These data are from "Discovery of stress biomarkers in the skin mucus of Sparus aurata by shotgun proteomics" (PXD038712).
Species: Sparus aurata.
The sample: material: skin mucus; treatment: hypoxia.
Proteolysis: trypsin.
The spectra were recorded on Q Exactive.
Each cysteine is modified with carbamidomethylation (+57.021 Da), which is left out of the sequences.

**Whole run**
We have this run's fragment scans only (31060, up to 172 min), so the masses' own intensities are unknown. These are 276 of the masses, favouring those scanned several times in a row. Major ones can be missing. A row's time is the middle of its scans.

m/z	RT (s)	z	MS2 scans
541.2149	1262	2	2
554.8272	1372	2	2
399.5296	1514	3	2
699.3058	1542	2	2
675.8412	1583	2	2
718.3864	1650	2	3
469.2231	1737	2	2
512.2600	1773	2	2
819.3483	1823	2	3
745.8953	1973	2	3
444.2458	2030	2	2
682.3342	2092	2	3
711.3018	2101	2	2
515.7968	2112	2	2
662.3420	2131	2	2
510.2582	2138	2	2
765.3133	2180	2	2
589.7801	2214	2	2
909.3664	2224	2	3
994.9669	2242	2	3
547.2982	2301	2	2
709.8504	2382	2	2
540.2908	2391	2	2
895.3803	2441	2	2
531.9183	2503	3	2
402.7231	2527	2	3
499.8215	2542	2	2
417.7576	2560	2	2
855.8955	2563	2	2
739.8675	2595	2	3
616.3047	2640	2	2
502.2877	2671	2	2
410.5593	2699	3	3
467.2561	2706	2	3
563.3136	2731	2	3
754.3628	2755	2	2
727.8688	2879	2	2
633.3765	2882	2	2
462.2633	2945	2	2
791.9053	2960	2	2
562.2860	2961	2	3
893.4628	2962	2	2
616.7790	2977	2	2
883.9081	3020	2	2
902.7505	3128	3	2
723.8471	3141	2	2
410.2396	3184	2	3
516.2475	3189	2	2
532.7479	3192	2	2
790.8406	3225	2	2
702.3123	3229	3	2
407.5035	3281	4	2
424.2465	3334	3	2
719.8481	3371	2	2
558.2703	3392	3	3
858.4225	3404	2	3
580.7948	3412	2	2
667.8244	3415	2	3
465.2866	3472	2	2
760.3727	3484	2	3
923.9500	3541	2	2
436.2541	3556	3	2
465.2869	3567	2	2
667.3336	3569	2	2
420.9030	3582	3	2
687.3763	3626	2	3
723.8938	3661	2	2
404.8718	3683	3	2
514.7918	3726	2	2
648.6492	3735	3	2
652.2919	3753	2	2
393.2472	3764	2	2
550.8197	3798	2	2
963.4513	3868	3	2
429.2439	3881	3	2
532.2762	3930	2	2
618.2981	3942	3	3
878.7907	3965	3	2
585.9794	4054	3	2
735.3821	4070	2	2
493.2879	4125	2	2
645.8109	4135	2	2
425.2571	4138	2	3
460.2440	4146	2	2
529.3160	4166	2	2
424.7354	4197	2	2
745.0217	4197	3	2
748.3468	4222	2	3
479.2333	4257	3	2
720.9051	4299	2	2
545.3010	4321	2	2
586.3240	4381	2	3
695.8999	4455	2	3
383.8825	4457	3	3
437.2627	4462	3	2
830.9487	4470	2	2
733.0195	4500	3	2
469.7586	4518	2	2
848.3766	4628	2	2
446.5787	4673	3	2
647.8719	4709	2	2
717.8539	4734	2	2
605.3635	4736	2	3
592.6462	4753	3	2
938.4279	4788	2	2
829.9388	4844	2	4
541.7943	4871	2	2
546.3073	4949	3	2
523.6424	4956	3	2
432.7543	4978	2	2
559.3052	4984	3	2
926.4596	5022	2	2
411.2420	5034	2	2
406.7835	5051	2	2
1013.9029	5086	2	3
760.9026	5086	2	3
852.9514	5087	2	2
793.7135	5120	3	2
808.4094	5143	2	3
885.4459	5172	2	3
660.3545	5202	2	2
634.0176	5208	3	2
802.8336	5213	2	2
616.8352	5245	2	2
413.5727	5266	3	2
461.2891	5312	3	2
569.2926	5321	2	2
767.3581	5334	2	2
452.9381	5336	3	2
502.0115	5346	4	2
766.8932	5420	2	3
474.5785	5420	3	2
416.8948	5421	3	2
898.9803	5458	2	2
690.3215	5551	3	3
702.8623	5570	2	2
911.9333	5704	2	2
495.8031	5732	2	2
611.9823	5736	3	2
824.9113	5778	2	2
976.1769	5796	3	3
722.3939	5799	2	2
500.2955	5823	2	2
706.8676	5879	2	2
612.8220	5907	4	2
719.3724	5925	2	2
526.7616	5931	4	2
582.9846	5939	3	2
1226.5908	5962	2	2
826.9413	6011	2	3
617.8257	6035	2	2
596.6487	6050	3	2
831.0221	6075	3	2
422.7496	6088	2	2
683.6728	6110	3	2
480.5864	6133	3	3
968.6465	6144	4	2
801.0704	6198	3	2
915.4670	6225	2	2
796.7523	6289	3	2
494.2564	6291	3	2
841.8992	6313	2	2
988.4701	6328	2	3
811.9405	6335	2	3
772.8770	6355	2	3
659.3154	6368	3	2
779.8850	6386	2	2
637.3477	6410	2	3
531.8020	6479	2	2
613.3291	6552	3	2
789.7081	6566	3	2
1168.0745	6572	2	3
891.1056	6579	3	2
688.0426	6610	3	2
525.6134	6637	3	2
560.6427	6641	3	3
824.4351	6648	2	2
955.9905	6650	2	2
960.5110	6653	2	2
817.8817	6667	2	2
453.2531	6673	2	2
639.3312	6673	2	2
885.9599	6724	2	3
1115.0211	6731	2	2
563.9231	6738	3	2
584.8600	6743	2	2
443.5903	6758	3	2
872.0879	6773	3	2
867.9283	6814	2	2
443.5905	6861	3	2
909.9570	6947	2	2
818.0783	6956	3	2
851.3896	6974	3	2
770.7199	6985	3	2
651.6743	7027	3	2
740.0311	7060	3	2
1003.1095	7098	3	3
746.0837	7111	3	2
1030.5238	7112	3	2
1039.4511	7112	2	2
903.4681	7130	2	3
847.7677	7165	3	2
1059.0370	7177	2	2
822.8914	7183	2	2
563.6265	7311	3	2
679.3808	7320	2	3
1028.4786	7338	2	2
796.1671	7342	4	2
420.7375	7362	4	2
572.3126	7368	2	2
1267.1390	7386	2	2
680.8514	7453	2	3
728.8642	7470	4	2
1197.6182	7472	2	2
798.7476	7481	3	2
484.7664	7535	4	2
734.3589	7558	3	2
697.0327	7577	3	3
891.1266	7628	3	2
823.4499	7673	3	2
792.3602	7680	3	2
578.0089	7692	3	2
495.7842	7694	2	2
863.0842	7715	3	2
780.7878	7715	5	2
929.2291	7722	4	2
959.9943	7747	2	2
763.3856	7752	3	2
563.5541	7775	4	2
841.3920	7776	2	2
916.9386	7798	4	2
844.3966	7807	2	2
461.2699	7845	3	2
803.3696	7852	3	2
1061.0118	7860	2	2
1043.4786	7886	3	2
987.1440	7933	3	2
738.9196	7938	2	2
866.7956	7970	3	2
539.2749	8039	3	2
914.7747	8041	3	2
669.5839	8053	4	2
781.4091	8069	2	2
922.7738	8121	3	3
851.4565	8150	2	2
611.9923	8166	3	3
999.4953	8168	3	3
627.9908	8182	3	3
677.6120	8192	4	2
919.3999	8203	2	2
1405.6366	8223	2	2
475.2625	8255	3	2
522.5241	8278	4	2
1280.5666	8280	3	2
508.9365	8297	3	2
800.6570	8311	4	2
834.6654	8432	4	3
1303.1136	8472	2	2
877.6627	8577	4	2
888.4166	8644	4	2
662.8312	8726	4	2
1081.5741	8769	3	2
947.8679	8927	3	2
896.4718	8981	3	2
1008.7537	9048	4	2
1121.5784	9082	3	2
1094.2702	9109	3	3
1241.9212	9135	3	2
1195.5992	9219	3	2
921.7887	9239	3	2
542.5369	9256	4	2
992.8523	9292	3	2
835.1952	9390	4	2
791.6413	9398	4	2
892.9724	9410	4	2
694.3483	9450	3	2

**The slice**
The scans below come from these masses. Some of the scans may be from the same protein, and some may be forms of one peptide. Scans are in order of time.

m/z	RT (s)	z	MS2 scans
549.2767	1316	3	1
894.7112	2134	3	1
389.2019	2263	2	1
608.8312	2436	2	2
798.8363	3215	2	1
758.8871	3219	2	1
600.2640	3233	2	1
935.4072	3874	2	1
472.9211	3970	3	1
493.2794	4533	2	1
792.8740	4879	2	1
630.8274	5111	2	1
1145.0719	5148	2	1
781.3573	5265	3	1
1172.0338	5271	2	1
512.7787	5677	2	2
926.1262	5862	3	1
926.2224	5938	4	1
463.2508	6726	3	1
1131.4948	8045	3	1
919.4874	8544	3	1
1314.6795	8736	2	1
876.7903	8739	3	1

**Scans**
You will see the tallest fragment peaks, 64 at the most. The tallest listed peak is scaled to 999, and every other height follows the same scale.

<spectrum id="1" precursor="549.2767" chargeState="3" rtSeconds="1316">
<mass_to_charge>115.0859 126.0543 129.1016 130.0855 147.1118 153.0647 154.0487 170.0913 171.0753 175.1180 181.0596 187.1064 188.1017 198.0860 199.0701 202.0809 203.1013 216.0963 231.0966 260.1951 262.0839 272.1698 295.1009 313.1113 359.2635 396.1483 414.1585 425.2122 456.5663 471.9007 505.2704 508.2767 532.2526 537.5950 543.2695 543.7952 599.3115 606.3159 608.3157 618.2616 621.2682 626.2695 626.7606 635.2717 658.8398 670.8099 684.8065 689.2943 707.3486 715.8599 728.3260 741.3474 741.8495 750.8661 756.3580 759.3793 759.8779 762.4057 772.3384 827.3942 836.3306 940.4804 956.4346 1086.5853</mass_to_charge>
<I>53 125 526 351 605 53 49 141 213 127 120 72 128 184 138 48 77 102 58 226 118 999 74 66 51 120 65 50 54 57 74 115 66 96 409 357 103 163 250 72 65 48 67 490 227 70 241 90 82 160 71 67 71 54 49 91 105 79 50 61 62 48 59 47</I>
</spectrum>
Top candidate: QSNTEANQREEVLK (confident, 99%)
Source protein: Programmed cell death 6-interacting protein (pdcd6ip, A0A671U1Q6)
Peak labels: y1 (147.11); y1-H2O (129.10); b11-H2O++ (635.27); precursor-H2O+++ (543.27); y9++ (543.80); y1-NH3 (130.09); y10++ (608.32); b12-H2O++ (684.81); y11++ (658.84); y2 (260.20); b2-H2O (198.09); y12++ (715.86); b2-NH3 (199.07); a2 (188.10); y8++ (508.28); y13++ isotope (759.88); y10-H2O++ (599.31); b2 (216.10); y13++ (759.38); y12-NH3++ (707.35); TE-CO internal (203.10); b13-H2O++ isotope (741.85); b13-H2O++ (741.35); b3-NH3 (313.11); b4-NH3 (414.16); TE internal (231.10); y13-NH3++ (750.87); y3 (359.26); SN internal (202.08); y9 (1086.59)

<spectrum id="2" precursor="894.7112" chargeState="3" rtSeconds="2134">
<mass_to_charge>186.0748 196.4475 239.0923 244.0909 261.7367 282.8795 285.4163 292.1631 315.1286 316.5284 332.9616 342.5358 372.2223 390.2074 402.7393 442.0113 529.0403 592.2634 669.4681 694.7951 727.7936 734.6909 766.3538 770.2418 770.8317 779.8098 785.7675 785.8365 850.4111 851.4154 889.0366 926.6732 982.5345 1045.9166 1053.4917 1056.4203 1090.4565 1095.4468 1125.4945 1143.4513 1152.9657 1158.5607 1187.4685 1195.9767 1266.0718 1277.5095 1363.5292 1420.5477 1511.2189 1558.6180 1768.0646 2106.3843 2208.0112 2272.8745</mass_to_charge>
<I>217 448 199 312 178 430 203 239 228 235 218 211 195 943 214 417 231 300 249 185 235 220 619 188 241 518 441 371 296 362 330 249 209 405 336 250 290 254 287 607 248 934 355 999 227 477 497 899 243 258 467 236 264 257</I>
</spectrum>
Top candidate: KYSDVESASSAHGGYSYGEDSDSGAR (fairly confident, 90%)
Source protein: Alpha-adducin (ADD1, A0A671VZS0)
Peak labels: y24++ (1195.98); y4 (390.21); y14 (1420.55); y11 (1143.45); y13 (1363.53); y25++ (1277.51); b20++ (1045.92); y24-NH3++ (1187.47); precursor-NH3+++ (889.04); y6 (592.26); b11 (1125.49); y10 (1056.42); b2 (292.16)

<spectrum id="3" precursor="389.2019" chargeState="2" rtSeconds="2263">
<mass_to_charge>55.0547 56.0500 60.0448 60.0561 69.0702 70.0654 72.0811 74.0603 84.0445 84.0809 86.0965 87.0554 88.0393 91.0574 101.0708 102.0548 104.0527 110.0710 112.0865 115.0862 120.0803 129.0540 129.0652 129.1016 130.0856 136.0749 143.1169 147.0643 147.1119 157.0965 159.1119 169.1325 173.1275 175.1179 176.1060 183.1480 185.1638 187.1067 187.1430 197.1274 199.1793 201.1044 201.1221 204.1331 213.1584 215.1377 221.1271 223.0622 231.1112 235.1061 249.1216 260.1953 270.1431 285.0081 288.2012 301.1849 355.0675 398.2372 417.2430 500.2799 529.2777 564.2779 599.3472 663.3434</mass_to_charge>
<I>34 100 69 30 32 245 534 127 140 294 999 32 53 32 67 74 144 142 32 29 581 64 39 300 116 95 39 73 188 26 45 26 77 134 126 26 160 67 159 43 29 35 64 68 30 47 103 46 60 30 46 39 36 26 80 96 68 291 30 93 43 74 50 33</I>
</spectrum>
Top candidate: FTMPPGK (confident, 99%)
Source protein: Calpain 9 (CAPN9, A0A671TLG5)
Peak labels: immonium F (120.08); y1-H2O (129.10); immonium K-NH3 (84.08); y4 (398.24); immonium P (70.07); y1 (147.11); immonium M (104.05); immonium T (74.06); y1-NH3 (130.09); a2 (221.13); y3 (301.18); y2 (204.13); y2-NH3 (187.11); b2-H2O (231.11); b2 (249.12); y5 (529.28)

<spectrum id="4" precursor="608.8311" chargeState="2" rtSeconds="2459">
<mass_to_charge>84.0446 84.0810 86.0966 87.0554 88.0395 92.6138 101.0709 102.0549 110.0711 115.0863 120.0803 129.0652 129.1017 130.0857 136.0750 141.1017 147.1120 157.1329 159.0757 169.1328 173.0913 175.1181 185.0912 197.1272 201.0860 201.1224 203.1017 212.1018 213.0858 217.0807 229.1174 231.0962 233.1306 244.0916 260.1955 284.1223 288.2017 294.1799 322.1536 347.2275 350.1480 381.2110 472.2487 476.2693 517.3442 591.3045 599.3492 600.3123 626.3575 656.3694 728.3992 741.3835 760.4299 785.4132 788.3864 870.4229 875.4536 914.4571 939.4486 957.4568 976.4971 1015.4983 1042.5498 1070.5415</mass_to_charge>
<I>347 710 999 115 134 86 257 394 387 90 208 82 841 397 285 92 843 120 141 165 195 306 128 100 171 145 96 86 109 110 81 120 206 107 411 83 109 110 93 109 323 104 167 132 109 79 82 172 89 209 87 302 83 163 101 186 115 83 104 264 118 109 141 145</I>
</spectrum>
Top candidate: NREILDESLK (confident, 98%)
Source protein: Programmed cell death 6-interacting protein (pdcd6ip, A0A671U1Q6)
Peak labels: immonium L/I (86.10); y1 (147.11); y1-H2O (129.10); immonium K-NH3 (84.08); y2 (260.20); y1-NH3 (130.09); immonium E (102.05); immonium E-H2O (84.04); b6 (741.38); b8 (957.46); b7 (870.42); precursor-NH3++ (600.31); b9 (1070.54); a9 (1042.55); immonium D (88.04); y4 (476.27); a1 (87.06); y3 (347.23); b8-H2O (939.45); b5 (626.36)

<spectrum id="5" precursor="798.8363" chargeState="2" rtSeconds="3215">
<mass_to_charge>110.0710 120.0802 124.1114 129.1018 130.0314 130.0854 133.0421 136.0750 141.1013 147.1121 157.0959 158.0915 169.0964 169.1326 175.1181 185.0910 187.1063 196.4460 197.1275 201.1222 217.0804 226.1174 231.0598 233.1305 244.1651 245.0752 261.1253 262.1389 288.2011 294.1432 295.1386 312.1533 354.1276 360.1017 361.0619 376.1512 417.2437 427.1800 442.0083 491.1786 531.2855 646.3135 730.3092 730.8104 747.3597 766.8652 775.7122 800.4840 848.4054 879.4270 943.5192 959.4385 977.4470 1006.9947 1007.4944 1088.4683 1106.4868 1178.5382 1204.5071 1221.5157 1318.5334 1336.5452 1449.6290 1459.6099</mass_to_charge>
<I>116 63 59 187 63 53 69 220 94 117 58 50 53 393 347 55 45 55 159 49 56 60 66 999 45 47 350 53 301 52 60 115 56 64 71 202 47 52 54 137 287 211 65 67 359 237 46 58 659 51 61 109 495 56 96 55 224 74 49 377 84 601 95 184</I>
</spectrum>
Top candidate: M[+15.9949]LDDEETTDNELR (confident, 99%)
Source protein: Programmed cell death 6-interacting protein (pdcd6ip, A0A671U1Q6)
Peak labels: a2 (233.13); y7 (848.41); y11 (1336.55); y8 (977.45); y10 (1221.52); y6 (747.36); b2 (261.13); y1 (175.12); y2 (288.20); y4 (531.29); y9 (1106.49); y5 (646.31); b3 (376.15); b2-CH4SO (197.13); b4 (491.18); b3-CH4SO (312.15); y8-H2O (959.44); y12 (1449.63); y11-H2O (1318.53); DD internal (231.06); DDE internal (360.10); TD internal (217.08); b4-CH4SO (427.18); y1-NH3 (158.09); y3 (417.24); DE internal (245.08)

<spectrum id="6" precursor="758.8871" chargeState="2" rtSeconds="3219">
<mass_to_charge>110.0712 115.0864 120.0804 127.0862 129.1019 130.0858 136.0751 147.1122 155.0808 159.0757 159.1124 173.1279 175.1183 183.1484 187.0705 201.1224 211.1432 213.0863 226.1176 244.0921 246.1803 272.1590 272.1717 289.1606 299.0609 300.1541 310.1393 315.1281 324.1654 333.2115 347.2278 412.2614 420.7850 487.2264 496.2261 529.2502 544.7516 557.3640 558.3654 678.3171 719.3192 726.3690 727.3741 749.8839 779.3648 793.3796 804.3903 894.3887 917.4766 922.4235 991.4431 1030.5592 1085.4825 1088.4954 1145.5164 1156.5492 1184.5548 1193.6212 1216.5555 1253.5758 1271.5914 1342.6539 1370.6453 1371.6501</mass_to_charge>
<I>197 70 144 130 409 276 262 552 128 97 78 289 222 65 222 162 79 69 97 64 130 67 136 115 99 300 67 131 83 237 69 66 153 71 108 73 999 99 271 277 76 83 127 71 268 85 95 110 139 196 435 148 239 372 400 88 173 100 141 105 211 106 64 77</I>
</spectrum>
Top candidate: TVASRYDEYVSVK (confident, 99%)
Source protein: Programmed cell death 6-interacting protein (pdcd6ip, A0A671U1Q6)
Peak labels: y1 (147.11); y1-H2O (129.10); a2 (173.13); y1-NH3 (130.09); immonium Y (136.08); b9 (1085.48); y3 (333.21); b11 (1271.59); b8 (922.42); b10 (1184.55); b2 (201.12); y2 (246.18); a12 (1342.65); b11-H2O (1253.58); b7 (793.38); b12 isotope (1371.65); precursor-H2O++ (749.88); b3 (272.16); b12 (1370.65)

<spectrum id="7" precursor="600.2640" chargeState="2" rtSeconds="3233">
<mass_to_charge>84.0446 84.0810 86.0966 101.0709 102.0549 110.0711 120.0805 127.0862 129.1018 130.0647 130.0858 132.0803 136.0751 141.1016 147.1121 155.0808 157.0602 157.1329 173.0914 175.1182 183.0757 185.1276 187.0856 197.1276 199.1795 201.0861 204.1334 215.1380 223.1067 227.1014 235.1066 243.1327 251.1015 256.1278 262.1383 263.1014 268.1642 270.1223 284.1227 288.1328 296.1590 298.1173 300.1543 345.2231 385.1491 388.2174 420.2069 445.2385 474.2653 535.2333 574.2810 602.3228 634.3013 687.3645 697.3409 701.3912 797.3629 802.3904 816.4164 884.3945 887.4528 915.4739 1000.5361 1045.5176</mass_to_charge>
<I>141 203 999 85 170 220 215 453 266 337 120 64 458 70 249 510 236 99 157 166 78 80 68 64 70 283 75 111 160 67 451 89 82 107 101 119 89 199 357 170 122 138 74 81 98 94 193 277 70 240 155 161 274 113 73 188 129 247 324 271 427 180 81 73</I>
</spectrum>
Top candidate: EWSYVDSADK (confident, 99%)
Source protein: Calpain 9 (CAPN9, A0A671TLG5)
Peak labels: immonium Y (136.08); y6 (634.30); y8 (884.39); y1-H2O (129.10); y1 (147.11); y5 (535.23); immonium K-NH3 (84.08); y4 (420.21); a2 (288.13); a1 (102.05); immonium E-H2O (84.04); b2-H2O (298.12); y7 (797.36); y1-NH3 (130.09); y2 (262.14); b3-H2O (385.15)
Further peaks fit a co-eluting peptide: GPEIDIEGPSGK, charge 2, m/z 599.80; its peaks: b2 (155.08); y2 (204.13); b3 (284.12); y4 (388.22); y5 (445.24); y6 (574.28); y7 (687.36); y8 (802.39); y9 (915.47)

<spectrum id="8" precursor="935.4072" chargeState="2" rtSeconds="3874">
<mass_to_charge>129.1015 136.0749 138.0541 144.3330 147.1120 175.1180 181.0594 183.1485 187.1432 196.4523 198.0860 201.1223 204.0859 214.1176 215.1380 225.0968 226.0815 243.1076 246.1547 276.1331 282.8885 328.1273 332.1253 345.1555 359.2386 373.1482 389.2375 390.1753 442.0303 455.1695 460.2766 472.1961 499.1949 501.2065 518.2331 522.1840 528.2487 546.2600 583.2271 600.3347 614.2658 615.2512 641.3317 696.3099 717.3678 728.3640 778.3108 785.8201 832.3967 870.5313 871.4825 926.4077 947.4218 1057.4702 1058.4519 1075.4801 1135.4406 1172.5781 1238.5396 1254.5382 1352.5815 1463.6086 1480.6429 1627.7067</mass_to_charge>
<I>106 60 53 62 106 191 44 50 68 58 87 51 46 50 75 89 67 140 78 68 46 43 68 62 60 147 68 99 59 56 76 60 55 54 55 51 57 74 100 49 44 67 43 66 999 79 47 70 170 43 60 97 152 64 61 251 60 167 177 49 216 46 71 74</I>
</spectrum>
Top candidate: QNFQNYQDDPCTLAR (fairly confident, 90%)
Source protein: Signal transducer and activator of transcription (stat2, A0A671TJ82)
Peak labels: y6 (717.37); y9 (1075.48); y11 (1352.58); y1 (175.12); y10 (1238.54); y7 (832.40); y8 (947.42); b3-NH3 (373.15); b2 (243.11); b3 (390.18); precursor-H2O++ (926.41); b2-H2O (225.10); y2 (246.15); TL internal (215.14); y13 (1627.71); y12 (1480.64); FQ internal (276.13); TL-CO internal (187.14); b2-NH3 (226.08); b5-NH3 (615.25); y9-H2O (1057.47); y9-NH3 (1058.45); y3 (359.24); b9-H2O (1135.44); immonium Y (136.07); b4 (518.23); b4-NH3 (501.21); YQDD internal (522.18); b6-NH3 (778.31); y12-NH3 (1463.61); b5-H2O (614.27)

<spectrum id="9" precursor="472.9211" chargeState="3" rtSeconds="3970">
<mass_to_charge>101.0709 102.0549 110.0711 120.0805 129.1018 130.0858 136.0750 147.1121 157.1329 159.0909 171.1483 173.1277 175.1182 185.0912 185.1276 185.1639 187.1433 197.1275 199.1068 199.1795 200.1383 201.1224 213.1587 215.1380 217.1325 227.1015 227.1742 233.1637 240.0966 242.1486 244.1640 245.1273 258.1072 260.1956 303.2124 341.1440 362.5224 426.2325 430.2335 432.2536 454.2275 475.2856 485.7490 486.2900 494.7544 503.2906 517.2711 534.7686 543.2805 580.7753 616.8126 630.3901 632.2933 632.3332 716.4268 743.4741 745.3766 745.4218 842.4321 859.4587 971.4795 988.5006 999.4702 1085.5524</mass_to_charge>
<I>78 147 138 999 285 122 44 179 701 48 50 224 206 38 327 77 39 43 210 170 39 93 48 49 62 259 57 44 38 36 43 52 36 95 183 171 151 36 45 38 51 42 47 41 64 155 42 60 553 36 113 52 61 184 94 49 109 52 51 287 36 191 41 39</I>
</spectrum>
Top candidate: ALFPENLEAEKR (confident, 99%)
Source protein: Osteoclast-stimulating factor 1 (myo1eb, A0A671UE07)
Peak labels: immonium F (120.08); a2 (157.13); y9++ (543.28); b2 (185.13); y7 (859.46); PE internal (227.10); PE-CO internal (199.11); y1 (175.12); y8 (988.50); y5 (632.33); y2 (303.21); PEN internal (341.14); y4 (503.29); y9+++ (362.52); immonium E (102.05); y10++ (616.81); y8++ (494.75); FP-CO internal (217.13); y9-NH3++ (534.77); y6 (745.42); FP internal (245.13); PENL internal (454.23); y7-NH3 (842.43); y8-H2O++ (485.75); y7++ (430.23); y9 (1085.55); y3 (432.25); y8-NH3 (971.48)

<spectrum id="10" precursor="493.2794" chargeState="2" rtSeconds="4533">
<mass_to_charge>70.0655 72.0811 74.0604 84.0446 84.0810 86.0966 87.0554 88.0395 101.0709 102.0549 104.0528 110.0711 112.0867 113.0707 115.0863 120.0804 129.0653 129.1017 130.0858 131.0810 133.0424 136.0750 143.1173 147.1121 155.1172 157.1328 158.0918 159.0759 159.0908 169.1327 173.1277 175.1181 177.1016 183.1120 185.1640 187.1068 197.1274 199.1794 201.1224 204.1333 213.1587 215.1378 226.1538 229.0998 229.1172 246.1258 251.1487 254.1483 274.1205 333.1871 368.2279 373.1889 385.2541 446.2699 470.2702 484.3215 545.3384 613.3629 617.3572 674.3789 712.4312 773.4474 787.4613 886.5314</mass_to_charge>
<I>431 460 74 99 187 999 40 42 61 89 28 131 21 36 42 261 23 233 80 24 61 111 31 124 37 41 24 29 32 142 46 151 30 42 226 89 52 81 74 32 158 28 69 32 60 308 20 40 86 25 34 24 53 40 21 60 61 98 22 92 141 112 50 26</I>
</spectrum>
Top candidate: CLVEVPLR (confident, 99%)
Source protein: LLGL scribble cell polarity complex component 2 (LLGL2, A0A671VEN7)
Peak labels: immonium L/I (86.10); immonium V (72.08); immonium P (70.07); a2 (246.13); LV-CO internal (185.16); LV internal (213.16); y1 (175.12); VP-CO internal (169.13); y6 (712.43); immonium E-H2O (84.04); y5 (613.36); immonium E (102.05); b2 (274.12); VE-CO internal (201.12); a1 (133.04); VE internal (229.12); y4 (484.32); y3 (385.25); VP internal (197.13); y3-NH3 (368.23); y1-NH3 (158.09); b3 (373.19); immonium R-NH3 (112.09)

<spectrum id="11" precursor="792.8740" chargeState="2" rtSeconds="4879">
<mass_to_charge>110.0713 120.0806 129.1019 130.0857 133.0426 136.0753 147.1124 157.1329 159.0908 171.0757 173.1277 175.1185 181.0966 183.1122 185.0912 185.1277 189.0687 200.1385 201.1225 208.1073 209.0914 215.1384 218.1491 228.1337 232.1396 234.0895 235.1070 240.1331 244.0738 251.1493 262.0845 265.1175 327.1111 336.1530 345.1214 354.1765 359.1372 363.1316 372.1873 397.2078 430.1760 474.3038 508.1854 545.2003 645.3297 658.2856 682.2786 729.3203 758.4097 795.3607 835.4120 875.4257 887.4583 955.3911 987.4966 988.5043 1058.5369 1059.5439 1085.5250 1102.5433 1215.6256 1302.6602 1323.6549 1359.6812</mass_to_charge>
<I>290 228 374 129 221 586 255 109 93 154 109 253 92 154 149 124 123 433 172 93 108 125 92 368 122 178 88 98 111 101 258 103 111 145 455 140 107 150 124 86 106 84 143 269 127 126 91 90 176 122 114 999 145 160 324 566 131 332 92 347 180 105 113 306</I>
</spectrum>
Top candidate: CTTYALPCTADLAK (confident, 99%)
Source protein: SEC24 homolog D, COPII coat complex component (SEC24D, A0A671YUA6)
Peak labels: y8 (875.43); immonium Y (136.08); y9 (988.50); b3-H2O (345.12); y2-H2O (200.14); y1-H2O (129.10); y10 (1059.54); PCTAD internal (545.20); b2 (262.08); y1 (147.11); a1 (133.04); a2 (234.09); y2-NH3 (201.12); b3 (363.13); TYA internal (336.15); b4-H2O (508.19); y1-NH3 (130.09); PCTADL internal (658.29); y12 (1323.65); b2-H2O (244.07); PCT internal (359.14); PCTA internal (430.18); y2 (218.15)

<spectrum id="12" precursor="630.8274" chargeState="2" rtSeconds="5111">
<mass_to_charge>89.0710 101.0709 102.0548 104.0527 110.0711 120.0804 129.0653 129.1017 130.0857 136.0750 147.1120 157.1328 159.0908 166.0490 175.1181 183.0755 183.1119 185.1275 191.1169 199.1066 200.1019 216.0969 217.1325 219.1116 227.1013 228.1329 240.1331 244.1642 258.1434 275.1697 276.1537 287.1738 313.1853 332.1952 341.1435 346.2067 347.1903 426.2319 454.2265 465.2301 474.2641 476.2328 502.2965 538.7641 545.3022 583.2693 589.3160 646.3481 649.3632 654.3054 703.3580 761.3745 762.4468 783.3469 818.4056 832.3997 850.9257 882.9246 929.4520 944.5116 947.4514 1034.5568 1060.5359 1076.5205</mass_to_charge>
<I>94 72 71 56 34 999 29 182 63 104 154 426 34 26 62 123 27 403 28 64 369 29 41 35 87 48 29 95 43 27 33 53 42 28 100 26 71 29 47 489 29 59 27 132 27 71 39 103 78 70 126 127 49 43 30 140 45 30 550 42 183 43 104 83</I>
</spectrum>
Against scan 9, the neutral mass is about 156.10 Da lighter. Recurring here: scan 9's b2. Moved by the same mass: that scan's y2 to 147.11 (y1 here), y3 to 276.15 (y2 here), y4 to 347.19 (y3 here), y5 to 476.23 (y4 here), y6 to 589.32 (y5 here).
Top candidate: ALFPENLEAEK (confident, 99%)
Source protein: Osteoclast-stimulating factor 1 (myo1eb, A0A671UE07)
Peak labels: immonium F (120.08); y8 (929.45); y8++ (465.23); a2 (157.13); b2 (185.13); y1-H2O (129.10); y1 (147.11); y7 (832.40); y9++ (538.76); y6 (703.36); PEN internal (341.14); PE internal (227.10); y9 (1076.52); PENLE internal (583.27); immonium E (102.05); y3 (347.19); PENLEA internal (654.31); PE-CO internal (199.11); y1-NH3 (130.09); y4 (476.23); NL internal (228.13); PENL internal (454.23); y2-H2O (258.14); y5 (589.32); y2 (276.15); b3 (332.20)

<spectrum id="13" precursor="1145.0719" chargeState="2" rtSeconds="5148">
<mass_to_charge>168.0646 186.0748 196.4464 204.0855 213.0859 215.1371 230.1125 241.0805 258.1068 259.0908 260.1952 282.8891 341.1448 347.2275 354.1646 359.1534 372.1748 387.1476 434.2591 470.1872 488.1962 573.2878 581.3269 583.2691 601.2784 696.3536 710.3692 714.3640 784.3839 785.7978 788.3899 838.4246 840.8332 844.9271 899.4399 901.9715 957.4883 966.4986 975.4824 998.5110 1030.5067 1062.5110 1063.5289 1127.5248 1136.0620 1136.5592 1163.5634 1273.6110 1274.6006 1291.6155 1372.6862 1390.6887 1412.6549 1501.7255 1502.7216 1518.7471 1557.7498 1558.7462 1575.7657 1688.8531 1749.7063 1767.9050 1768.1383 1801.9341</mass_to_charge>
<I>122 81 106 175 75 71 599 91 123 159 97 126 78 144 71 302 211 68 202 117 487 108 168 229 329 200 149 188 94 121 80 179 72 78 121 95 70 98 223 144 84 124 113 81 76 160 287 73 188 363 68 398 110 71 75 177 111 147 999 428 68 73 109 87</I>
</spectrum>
Top candidate: TQEELLGQVQTSHQEFSSLK (confident, 99%)
Source protein: Programmed cell death 6-interacting protein (pdcd6ip, A0A671U1Q6)
Peak labels: y14 (1575.77); b2 (230.11); b4 (488.20); y15 (1688.85); y12 (1390.69); y11 (1291.62); b5 (601.28); b3 (359.15); y10 (1163.56); b5-H2O (583.27); y8 (975.48); EEL internal (372.17); y4 (434.26); b6-H2O (696.35); y11-NH3 (1274.60); b6 (714.36); y7 (838.42); y13 (1518.75); y5 (581.33); precursor-NH3++ (1136.56); EE internal (259.09); y6 (710.37); y14-NH3 (1558.75); b9 (998.51); y3 (347.23); y9 (1062.51); QE internal (258.11); b8 (899.44); b4-H2O (470.19); y14-H2O (1557.75); a5 (573.29); y2 (260.20); EE-H2O internal (241.08); y16 (1801.93); y18++ (1030.51); y14++ (788.39); b3-H2O (341.14); y15++ (844.93); precursor-H2O++ (1136.06); b2-NH3 (213.09); y13-NH3 isotope (1502.72); y11-H2O (1273.61); EEL-H2O internal (354.16); y13-NH3 (1501.73); y12-H2O (1372.69); QEE internal (387.15)

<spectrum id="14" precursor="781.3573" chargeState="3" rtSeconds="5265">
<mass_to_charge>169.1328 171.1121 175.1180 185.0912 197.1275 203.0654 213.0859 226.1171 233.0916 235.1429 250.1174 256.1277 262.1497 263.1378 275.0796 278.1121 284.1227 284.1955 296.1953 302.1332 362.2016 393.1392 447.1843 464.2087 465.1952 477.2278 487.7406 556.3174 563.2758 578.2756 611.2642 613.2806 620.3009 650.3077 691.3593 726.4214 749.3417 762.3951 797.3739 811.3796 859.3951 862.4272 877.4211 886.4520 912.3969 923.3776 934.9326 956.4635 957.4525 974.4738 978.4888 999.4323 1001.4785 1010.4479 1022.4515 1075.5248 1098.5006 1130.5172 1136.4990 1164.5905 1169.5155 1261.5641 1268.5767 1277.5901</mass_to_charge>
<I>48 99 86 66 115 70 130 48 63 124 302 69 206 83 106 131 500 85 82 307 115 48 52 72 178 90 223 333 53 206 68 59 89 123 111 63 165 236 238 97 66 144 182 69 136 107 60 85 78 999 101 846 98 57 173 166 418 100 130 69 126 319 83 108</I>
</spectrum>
Top candidate: NYDKVEICNMTPDALTDNTK (confident, 99%)
Source protein: Calpain 9 (CAPN9, A0A671TLG5)
Peak labels: y9 (974.47); PDA internal (284.12); a2 (250.12); y7 (762.40); y9++ (487.74); y5 (578.28); y8 (877.42); b8 (1022.45); y10 (1075.52); b6 (749.34); b7 (862.43); b2 (278.11); PD internal (213.09); b9 (1136.50); y3 (362.20); y6 (691.36); CN internal (275.08); y4 (477.23); b5 (620.30); y9-H2O (956.46); y9-NH3 (957.45); PD-CO internal (185.09); PDALTD internal (613.28); b3 (393.14)
Further peaks fit a co-eluting peptide: AVIFEDCAVPVANR, charge 2, m/z 780.90; its peaks: b2 (171.11); y1 (175.12); b3 (284.20); y5 (556.32); y7 (726.42); y8 (886.45); y9 (1001.48); y10 (1130.52); y11 (1277.59)

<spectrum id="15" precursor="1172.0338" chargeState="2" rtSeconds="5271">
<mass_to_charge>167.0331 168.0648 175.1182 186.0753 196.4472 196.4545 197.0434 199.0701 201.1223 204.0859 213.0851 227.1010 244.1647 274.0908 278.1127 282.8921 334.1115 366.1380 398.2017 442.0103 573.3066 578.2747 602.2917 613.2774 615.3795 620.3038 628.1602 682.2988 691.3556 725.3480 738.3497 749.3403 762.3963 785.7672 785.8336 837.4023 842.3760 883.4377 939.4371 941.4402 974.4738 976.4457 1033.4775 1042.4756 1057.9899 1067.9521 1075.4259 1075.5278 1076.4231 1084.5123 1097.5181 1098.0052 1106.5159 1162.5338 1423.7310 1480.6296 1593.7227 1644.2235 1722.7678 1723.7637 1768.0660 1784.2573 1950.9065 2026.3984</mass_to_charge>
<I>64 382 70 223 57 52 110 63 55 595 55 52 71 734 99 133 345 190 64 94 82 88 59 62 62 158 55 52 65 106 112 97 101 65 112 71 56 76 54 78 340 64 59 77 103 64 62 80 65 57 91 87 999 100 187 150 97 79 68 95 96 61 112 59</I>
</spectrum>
Top candidate: NYDKVEICNMTPDALTDNTK picked at isotope +1 (fairly confident, 90%)
Source protein: Calpain 9 (CAPN9, A0A671TLG5)
Peak labels: y9 (974.47); b5 (620.30); y13 (1480.63); y7 (762.40); precursor-H2O++ (1162.53); b2 (278.11); b6 (749.34); y14 (1593.72); y15 isotope (1723.76); y5 (578.27); y10 (1075.53); y15 (1722.77); y6 (691.36); b5-H2O (602.29)

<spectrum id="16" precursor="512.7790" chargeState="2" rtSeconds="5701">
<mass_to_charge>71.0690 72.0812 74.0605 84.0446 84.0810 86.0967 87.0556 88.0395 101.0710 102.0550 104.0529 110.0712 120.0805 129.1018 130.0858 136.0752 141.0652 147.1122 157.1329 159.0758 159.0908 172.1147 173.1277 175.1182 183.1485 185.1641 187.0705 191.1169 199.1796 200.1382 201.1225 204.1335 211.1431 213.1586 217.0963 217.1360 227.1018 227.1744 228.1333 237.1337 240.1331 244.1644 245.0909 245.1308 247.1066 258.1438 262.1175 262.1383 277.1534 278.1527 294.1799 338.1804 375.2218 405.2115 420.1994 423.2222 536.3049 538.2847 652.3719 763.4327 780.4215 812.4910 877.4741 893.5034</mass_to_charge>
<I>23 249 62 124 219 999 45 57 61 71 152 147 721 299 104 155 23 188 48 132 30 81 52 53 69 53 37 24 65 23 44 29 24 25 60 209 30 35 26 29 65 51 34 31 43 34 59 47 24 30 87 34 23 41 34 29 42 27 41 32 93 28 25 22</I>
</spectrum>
Top candidate: FNNLLEFK (confident, 99%)
Source protein: Osteoclast-stimulating factor 1 (myo1eb, A0A671UE07)
Peak labels: immonium L/I (86.10); immonium F (120.08); y1-H2O (129.10); immonium K-NH3 (84.08); y1 (147.11); immonium E-H2O (84.04); y1-NH3 (130.09); y2 (294.18); immonium E (102.06); LL-CO internal (199.18); b2 (262.12); immonium N (87.06); y4 (536.30); y3-H2O (405.21); LL internal (227.17); b2-NH3 (245.09); y6 (763.43); y3 (423.22); NL internal (228.13); y7 (877.47); y2-NH3 (277.15); NL-CO internal (200.14)

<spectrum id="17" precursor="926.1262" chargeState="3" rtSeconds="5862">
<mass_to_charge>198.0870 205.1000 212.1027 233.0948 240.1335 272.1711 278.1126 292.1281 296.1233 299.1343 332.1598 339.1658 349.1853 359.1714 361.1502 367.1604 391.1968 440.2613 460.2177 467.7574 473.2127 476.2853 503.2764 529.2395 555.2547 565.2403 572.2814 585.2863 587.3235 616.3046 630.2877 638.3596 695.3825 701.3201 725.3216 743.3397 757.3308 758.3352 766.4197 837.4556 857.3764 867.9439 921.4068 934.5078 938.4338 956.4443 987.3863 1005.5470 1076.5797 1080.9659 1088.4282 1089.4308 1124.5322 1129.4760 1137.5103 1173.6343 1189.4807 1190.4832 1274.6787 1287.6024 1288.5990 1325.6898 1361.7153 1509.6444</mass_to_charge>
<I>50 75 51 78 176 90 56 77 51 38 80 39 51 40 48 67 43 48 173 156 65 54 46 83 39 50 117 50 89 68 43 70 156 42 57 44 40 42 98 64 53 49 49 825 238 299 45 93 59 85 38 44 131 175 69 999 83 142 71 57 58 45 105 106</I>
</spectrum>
Top candidate: EPSAPNFNVPAYQSTPAAPAAGPTPAPR (confident, 99%)
Source protein: Programmed cell death 6-interacting protein (pdcd6ip, A0A671U1Q6)
Peak labels: y13 (1173.63); y10 (934.51); b9 (956.44); b9-H2O (938.43); PAA internal (240.13); PAYQ internal (460.22); y7 (695.38); y10++ (467.76); b11 (1124.53); PNFNV internal (572.28); y15 (1361.72); y8 (766.42); y11 (1005.55); y2 (272.17); y13++ (587.32); PAY internal (332.16); YQ internal (292.13); y14 (1274.68); y6 (638.36); b4-H2O (367.16); PNFN internal (473.21); y9 (837.46); y12 (1076.58); b12 isotope (1288.60); b7-H2O (725.32); b12 (1287.60); b8 (857.38); b3-H2O (296.12); PN internal (212.10); y4 (440.26); y11++ (503.28); b7 (743.34); PNF internal (359.17)

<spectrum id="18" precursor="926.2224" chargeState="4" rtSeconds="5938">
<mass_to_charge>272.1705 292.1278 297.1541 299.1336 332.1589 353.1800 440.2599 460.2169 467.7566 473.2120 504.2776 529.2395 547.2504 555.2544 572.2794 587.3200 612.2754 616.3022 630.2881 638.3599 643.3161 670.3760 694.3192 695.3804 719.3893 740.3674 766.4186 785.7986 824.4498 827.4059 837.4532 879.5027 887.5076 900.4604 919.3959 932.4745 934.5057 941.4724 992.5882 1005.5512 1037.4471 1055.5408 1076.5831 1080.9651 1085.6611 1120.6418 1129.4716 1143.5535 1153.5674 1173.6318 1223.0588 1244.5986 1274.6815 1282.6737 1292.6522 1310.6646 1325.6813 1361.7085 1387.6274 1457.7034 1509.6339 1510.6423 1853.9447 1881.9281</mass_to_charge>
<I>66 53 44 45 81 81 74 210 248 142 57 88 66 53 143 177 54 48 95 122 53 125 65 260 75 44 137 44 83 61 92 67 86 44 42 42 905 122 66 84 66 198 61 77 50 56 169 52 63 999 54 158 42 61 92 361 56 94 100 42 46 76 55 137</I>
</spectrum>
Compared with scan 17, this peptide measures about 925.50 Da heavier. Shared peaks include that scan's y10, y10++, y11, y12, y13, y13++, y14 and y15. Shifted by that mass: that scan's b9 to 1881.93 (b17 here).
Top candidate: ELQQSIAREPSAPNFNVPAYQSTPAAPAAGPTPAPR (fairly confident, 90%)
Source protein: Programmed cell death 6-interacting protein (pdcd6ip, A0A671U1Q6)
Peak labels: y13 (1173.63); y10 (934.51); b12 (1310.66); y7 (695.38); y10++ (467.76); PAYQ internal (460.22); b9 (1055.54); y13++ (587.32); PNFNV internal (572.28); PNFN internal (473.21); y8 (766.42); b17 (1881.93); b17++ (941.47); y6 (638.36); y15 (1361.71); y9 (837.45); b12-H2O (1292.65); y11 (1005.55); PAY internal (332.16); b3-H2O (353.18); y4 (440.26); y2 (272.17); PAYQS internal (547.25); a12 (1282.67); y12 (1076.58); a17 (1853.94); YQ internal (292.13); PAAG internal (297.15); y14 (1274.68); b17-H2O++ (932.47)

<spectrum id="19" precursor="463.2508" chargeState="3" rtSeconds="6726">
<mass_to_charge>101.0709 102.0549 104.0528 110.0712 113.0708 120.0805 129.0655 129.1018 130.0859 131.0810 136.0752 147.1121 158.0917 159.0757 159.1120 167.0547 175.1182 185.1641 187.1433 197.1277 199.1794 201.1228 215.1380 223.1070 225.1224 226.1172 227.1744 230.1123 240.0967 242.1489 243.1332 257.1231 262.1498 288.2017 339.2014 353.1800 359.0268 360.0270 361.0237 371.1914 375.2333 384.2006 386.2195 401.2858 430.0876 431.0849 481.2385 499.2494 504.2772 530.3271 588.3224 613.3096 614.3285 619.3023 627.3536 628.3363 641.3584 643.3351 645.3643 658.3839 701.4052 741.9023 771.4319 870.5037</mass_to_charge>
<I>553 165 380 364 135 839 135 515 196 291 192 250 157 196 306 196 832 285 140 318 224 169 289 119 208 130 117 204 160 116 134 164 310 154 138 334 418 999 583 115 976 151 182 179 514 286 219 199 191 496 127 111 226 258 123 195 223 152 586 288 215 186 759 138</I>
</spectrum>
Top candidate: ELQQMLNGVLSR (confident, 99%)
Source protein: Calpain 9 (CAPN9, A0A671TLG5)
Peak labels: y3 (375.23); y1 (175.12); y6 (645.36); immonium Q (101.07); immonium M (104.05); b3-H2O (353.18); y2 (262.15); a2 (215.14); b4-H2O (481.24); b2-H2O (225.12); b4 (499.25); y6-NH3 (628.34); a1 (102.05); y1-NH3 (158.09); b2 (243.13); y6-H2O (627.35); b3 (371.19)

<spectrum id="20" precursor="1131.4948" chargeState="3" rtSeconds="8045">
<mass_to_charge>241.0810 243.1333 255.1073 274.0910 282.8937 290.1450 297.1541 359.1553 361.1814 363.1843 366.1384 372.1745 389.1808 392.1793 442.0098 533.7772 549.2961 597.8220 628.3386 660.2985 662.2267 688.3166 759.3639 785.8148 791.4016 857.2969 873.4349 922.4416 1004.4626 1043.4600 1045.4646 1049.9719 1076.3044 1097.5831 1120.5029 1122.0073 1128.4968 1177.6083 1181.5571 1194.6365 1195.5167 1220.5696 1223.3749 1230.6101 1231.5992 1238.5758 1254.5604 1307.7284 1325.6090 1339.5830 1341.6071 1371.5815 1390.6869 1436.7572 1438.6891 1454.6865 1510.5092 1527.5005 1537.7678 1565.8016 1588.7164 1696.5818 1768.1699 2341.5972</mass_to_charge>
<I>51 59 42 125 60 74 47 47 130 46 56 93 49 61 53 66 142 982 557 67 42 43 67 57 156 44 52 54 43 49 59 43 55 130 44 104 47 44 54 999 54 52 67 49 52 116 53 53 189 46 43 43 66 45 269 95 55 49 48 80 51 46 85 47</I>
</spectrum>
Top candidate: QETCDNDDDFTEGWIEELPPGVQGCVRPK picked at isotope +1 (tentative, 55%); QETCDN[+0.9840]DDDFTEGWIEELPPGVQGCVRPK (doubtful, 30%)
A deamidated peptide is hard to tell from a heavier isotope of the unmodified one.
Source protein: Complement component 6, duplicate 2 (LOC115592262, A0A671WTN8)
Peak labels for the leading candidate: y11 (1194.64); y11++ (597.82); y10++ (549.30); y10 (1097.58); IEE internal (372.17); y14 (1565.80); b10-NH3 (1223.37); IE internal (243.13); y27+++ (1045.46); b9-NH3 (1076.30); y12 (1307.73); b2-NH3 (241.08); b13 (1527.50); b3 (359.16); b14-NH3 (1696.58); y13 (1436.76); y11-NH3 (1177.61)

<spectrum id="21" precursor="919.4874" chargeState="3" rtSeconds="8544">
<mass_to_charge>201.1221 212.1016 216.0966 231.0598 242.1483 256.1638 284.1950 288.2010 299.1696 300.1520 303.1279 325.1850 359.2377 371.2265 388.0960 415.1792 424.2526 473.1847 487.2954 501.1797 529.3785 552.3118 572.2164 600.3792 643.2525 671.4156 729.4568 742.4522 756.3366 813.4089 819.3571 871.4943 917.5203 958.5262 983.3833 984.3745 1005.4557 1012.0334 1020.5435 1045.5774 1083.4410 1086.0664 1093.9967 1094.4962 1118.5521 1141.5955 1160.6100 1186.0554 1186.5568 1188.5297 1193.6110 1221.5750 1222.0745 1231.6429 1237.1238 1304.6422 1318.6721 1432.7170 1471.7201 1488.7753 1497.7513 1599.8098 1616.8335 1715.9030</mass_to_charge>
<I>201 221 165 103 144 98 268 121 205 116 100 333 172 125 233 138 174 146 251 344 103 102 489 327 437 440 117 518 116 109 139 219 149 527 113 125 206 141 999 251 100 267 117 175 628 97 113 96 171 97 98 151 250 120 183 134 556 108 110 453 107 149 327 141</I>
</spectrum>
Top candidate: GLLSSQMPNLVQGIGTDQGMAEILRK (confident, 99%)
Source protein: S100/CaBP-9k-type calcium binding subdomain domain-containing protein (s100v2, A0A671UBC5)
Peak labels: y19++ (1020.54); y12 (1318.67); y14 (1488.78); PNL internal (325.19); y15 (1616.83); b3 (284.20); y20++ (1086.07); y9 (1045.58); QGI internal (299.17); y23++ (1237.12); PNLV internal (424.25); y15-NH3 (1599.81); y8 (917.52); y19-NH3++ (1012.03); y16 (1715.90); b4 (371.23); y6 (729.46); y10 (1160.61); y4 (529.38); PNLVQ internal (552.31); SSQ internal (303.13); y22++ (1193.61)
Further peaks fit a co-eluting peptide: LADDVDLEQVANETHGHVGADLAALCSEAALQAIR, charge 4, m/z 918.96; its peaks: y2 (288.20); b3 (300.15); y3 (359.24); b4 (415.18); y4 (487.30); y5 (600.38); y6 (671.42); y7 (742.45); y8 (871.49); y9 (958.53); y10 (1118.55); y11 (1231.64)

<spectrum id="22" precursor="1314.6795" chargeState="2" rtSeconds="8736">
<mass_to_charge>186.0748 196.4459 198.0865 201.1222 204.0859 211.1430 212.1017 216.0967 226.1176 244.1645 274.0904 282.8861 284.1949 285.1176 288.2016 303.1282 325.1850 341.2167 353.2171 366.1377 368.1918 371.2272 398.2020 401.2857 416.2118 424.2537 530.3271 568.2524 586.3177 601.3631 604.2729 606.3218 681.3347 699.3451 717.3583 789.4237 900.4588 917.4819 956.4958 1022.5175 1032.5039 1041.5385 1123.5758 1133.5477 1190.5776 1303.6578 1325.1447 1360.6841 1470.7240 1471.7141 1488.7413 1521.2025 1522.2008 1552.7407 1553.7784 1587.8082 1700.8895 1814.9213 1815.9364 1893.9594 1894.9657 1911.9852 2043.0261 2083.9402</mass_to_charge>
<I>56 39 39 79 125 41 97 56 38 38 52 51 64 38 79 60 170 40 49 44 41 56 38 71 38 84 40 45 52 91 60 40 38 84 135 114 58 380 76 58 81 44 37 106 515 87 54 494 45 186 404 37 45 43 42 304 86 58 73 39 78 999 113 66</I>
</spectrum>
Against scan 21, this peptide measures about 128.10 Da lighter. Shared peaks include that scan's b3 and b4. Moved by the same mass: scan 21's y4 to 401.29 (y3 here), y6 to 601.36 (y5 here), y8 to 789.42 (y7 here), y9 to 917.48 (y8 here), y10 to 1032.50 (y9 here).
Top candidate: GLLSSQMPNLVQGIGTDQGMAEILR (confident, 99%)
Source protein: S100/CaBP-9k-type calcium binding subdomain domain-containing protein (s100v2, A0A671UBC5)
Peak labels: y18 (1911.99); y11 (1190.58); y13 (1360.68); y14 (1488.74); y8 (917.48); y15 (1587.81); y14-NH3 (1471.71); PNL internal (325.19); b7 (717.36); y7 (789.42); y19 (2043.03); y10 (1133.55); PN internal (212.10); y5 (601.36); y12 (1303.66); y16 (1700.89); PNLV internal (424.25); b7-H2O (699.35); y9 (1032.50); y2 (288.20); LS internal (201.12); y18-NH3 (1894.97); y18++ (956.50); y17 isotope (1815.94); y3 (401.29); b3 (284.19); SSQ internal (303.13); y8-NH3 (900.46); y17 (1814.92); SQ internal (216.10); b4 (371.23); b6 (586.32); b4-H2O (353.22); y14-H2O (1470.72); b10 (1041.54); LVQ internal (341.22); y4 (530.33); y18-H2O (1893.96); SQ-H2O internal (198.09); SSQ-H2O internal (285.12); LSSQ internal (416.21); b11-NH3 (1123.58)

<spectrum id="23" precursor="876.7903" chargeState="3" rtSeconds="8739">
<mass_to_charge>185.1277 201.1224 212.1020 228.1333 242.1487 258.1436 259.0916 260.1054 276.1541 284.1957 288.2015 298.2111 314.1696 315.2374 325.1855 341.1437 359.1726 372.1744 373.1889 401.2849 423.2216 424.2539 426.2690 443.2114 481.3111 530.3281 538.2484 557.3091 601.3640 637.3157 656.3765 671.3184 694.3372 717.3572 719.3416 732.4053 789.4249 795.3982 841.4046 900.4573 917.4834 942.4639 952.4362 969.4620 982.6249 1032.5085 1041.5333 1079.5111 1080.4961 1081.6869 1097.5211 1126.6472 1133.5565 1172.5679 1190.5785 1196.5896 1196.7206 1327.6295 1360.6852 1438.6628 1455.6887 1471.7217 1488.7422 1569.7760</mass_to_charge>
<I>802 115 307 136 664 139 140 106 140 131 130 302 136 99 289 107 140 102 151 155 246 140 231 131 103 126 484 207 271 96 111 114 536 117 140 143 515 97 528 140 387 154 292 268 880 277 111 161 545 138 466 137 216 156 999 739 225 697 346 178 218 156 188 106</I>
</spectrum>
Same neutral mass as scan 22, at another charge and at about the same time. Recurring here: scan 22's y5, y7, y8, y9, y10, y11, y13 and y14.
Top candidate: GLLSSQMPNLVQGIGTDQGMAEILR (confident, 99%)
Source protein: S100/CaBP-9k-type calcium binding subdomain domain-containing protein (s100v2, A0A671UBC5)
Peak labels: y11 (1190.58); y7 (789.42); y8 (917.48); y13 (1360.69); PNL internal (325.19); y9 (1032.51); y5 (601.36); y10 (1133.56); y14 (1488.74); y14-NH3 (1471.72); y11-H2O (1172.57); y3 (401.28); y6 (732.41); y8-NH3 (900.46); PNLV internal (424.25); GIG internal (228.13); AEI internal (314.17); b3 (284.20); y2 (288.20); y4 (530.33); b7 (717.36); b10 (1041.53); GMA internal (260.11)

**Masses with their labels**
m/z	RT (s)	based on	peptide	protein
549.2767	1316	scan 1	QSNTEANQREEVLK	pdcd6ip
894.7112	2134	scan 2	KYSDVESASSAHGGYSYGEDSDSGAR	ADD1
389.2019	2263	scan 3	FTMPPGK	CAPN9
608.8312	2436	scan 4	NREILDESLK	pdcd6ip
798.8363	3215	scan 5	M[+15.9949]LDDEETTDNELR	pdcd6ip
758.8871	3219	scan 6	TVASRYDEYVSVK	pdcd6ip
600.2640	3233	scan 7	EWSYVDSADK	CAPN9
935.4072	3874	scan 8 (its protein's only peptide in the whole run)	QNFQNYQDDPCTLAR	stat2 (rests on one peptide)
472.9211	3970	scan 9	ALFPENLEAEKR	myo1eb
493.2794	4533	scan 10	CLVEVPLR	LLGL2
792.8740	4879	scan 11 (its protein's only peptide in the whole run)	CTTYALPCTADLAK	SEC24D (rests on one peptide)
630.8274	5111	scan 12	ALFPENLEAEK	myo1eb
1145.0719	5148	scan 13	TQEELLGQVQTSHQEFSSLK	pdcd6ip
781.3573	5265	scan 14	NYDKVEICNMTPDALTDNTK	CAPN9
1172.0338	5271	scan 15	NYDKVEICNMTPDALTDNTK picked at isotope +1	CAPN9
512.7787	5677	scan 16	FNNLLEFK	myo1eb
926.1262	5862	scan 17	EPSAPNFNVPAYQSTPAAPAAGPTPAPR	pdcd6ip
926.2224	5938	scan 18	ELQQSIAREPSAPNFNVPAYQSTPAAPAAGPTPAPR	pdcd6ip
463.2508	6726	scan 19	ELQQMLNGVLSR	CAPN9
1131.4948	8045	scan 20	QETCDNDDDFTEGWIEELPPGVQGCVRPK picked at isotope +1 (uncertain)	Complement component 6, duplicate 2 (A0A671WTN8)
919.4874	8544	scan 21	GLLSSQMPNLVQGIGTDQGMAEILRK	s100v2
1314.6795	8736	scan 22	GLLSSQMPNLVQGIGTDQGMAEILR	s100v2
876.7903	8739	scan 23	GLLSSQMPNLVQGIGTDQGMAEILR	s100v2

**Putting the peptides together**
- Scans 1, 4, 5, 6, 13, 17 and 18: 7 peptides of Programmed cell death 6-interacting protein (pdcd6ip, A0A671U1Q6). These scans cover residues 285-297, 446-468, 620-653 and 707-742 of its 935 residues.
- Scans 3, 7, 14, 15 and 19: 4 peptides of Calpain 9 (CAPN9, A0A671TLG5). These scans cover residues 291-300, 322-341, 454-460 and 536-547 of its 685 residues.
- Scans 9, 12 and 16: 3 peptides of Osteoclast-stimulating factor 1 (myo1eb, A0A671UE07). These scans cover residues 542-553 and 871-878 of its 1109 residues.
- Scans 21, 22 and 23: 2 peptides of S100/CaBP-9k-type calcium binding subdomain domain-containing protein (s100v2, A0A671UBC5). These scans cover residues 36-61 of its 101 residues.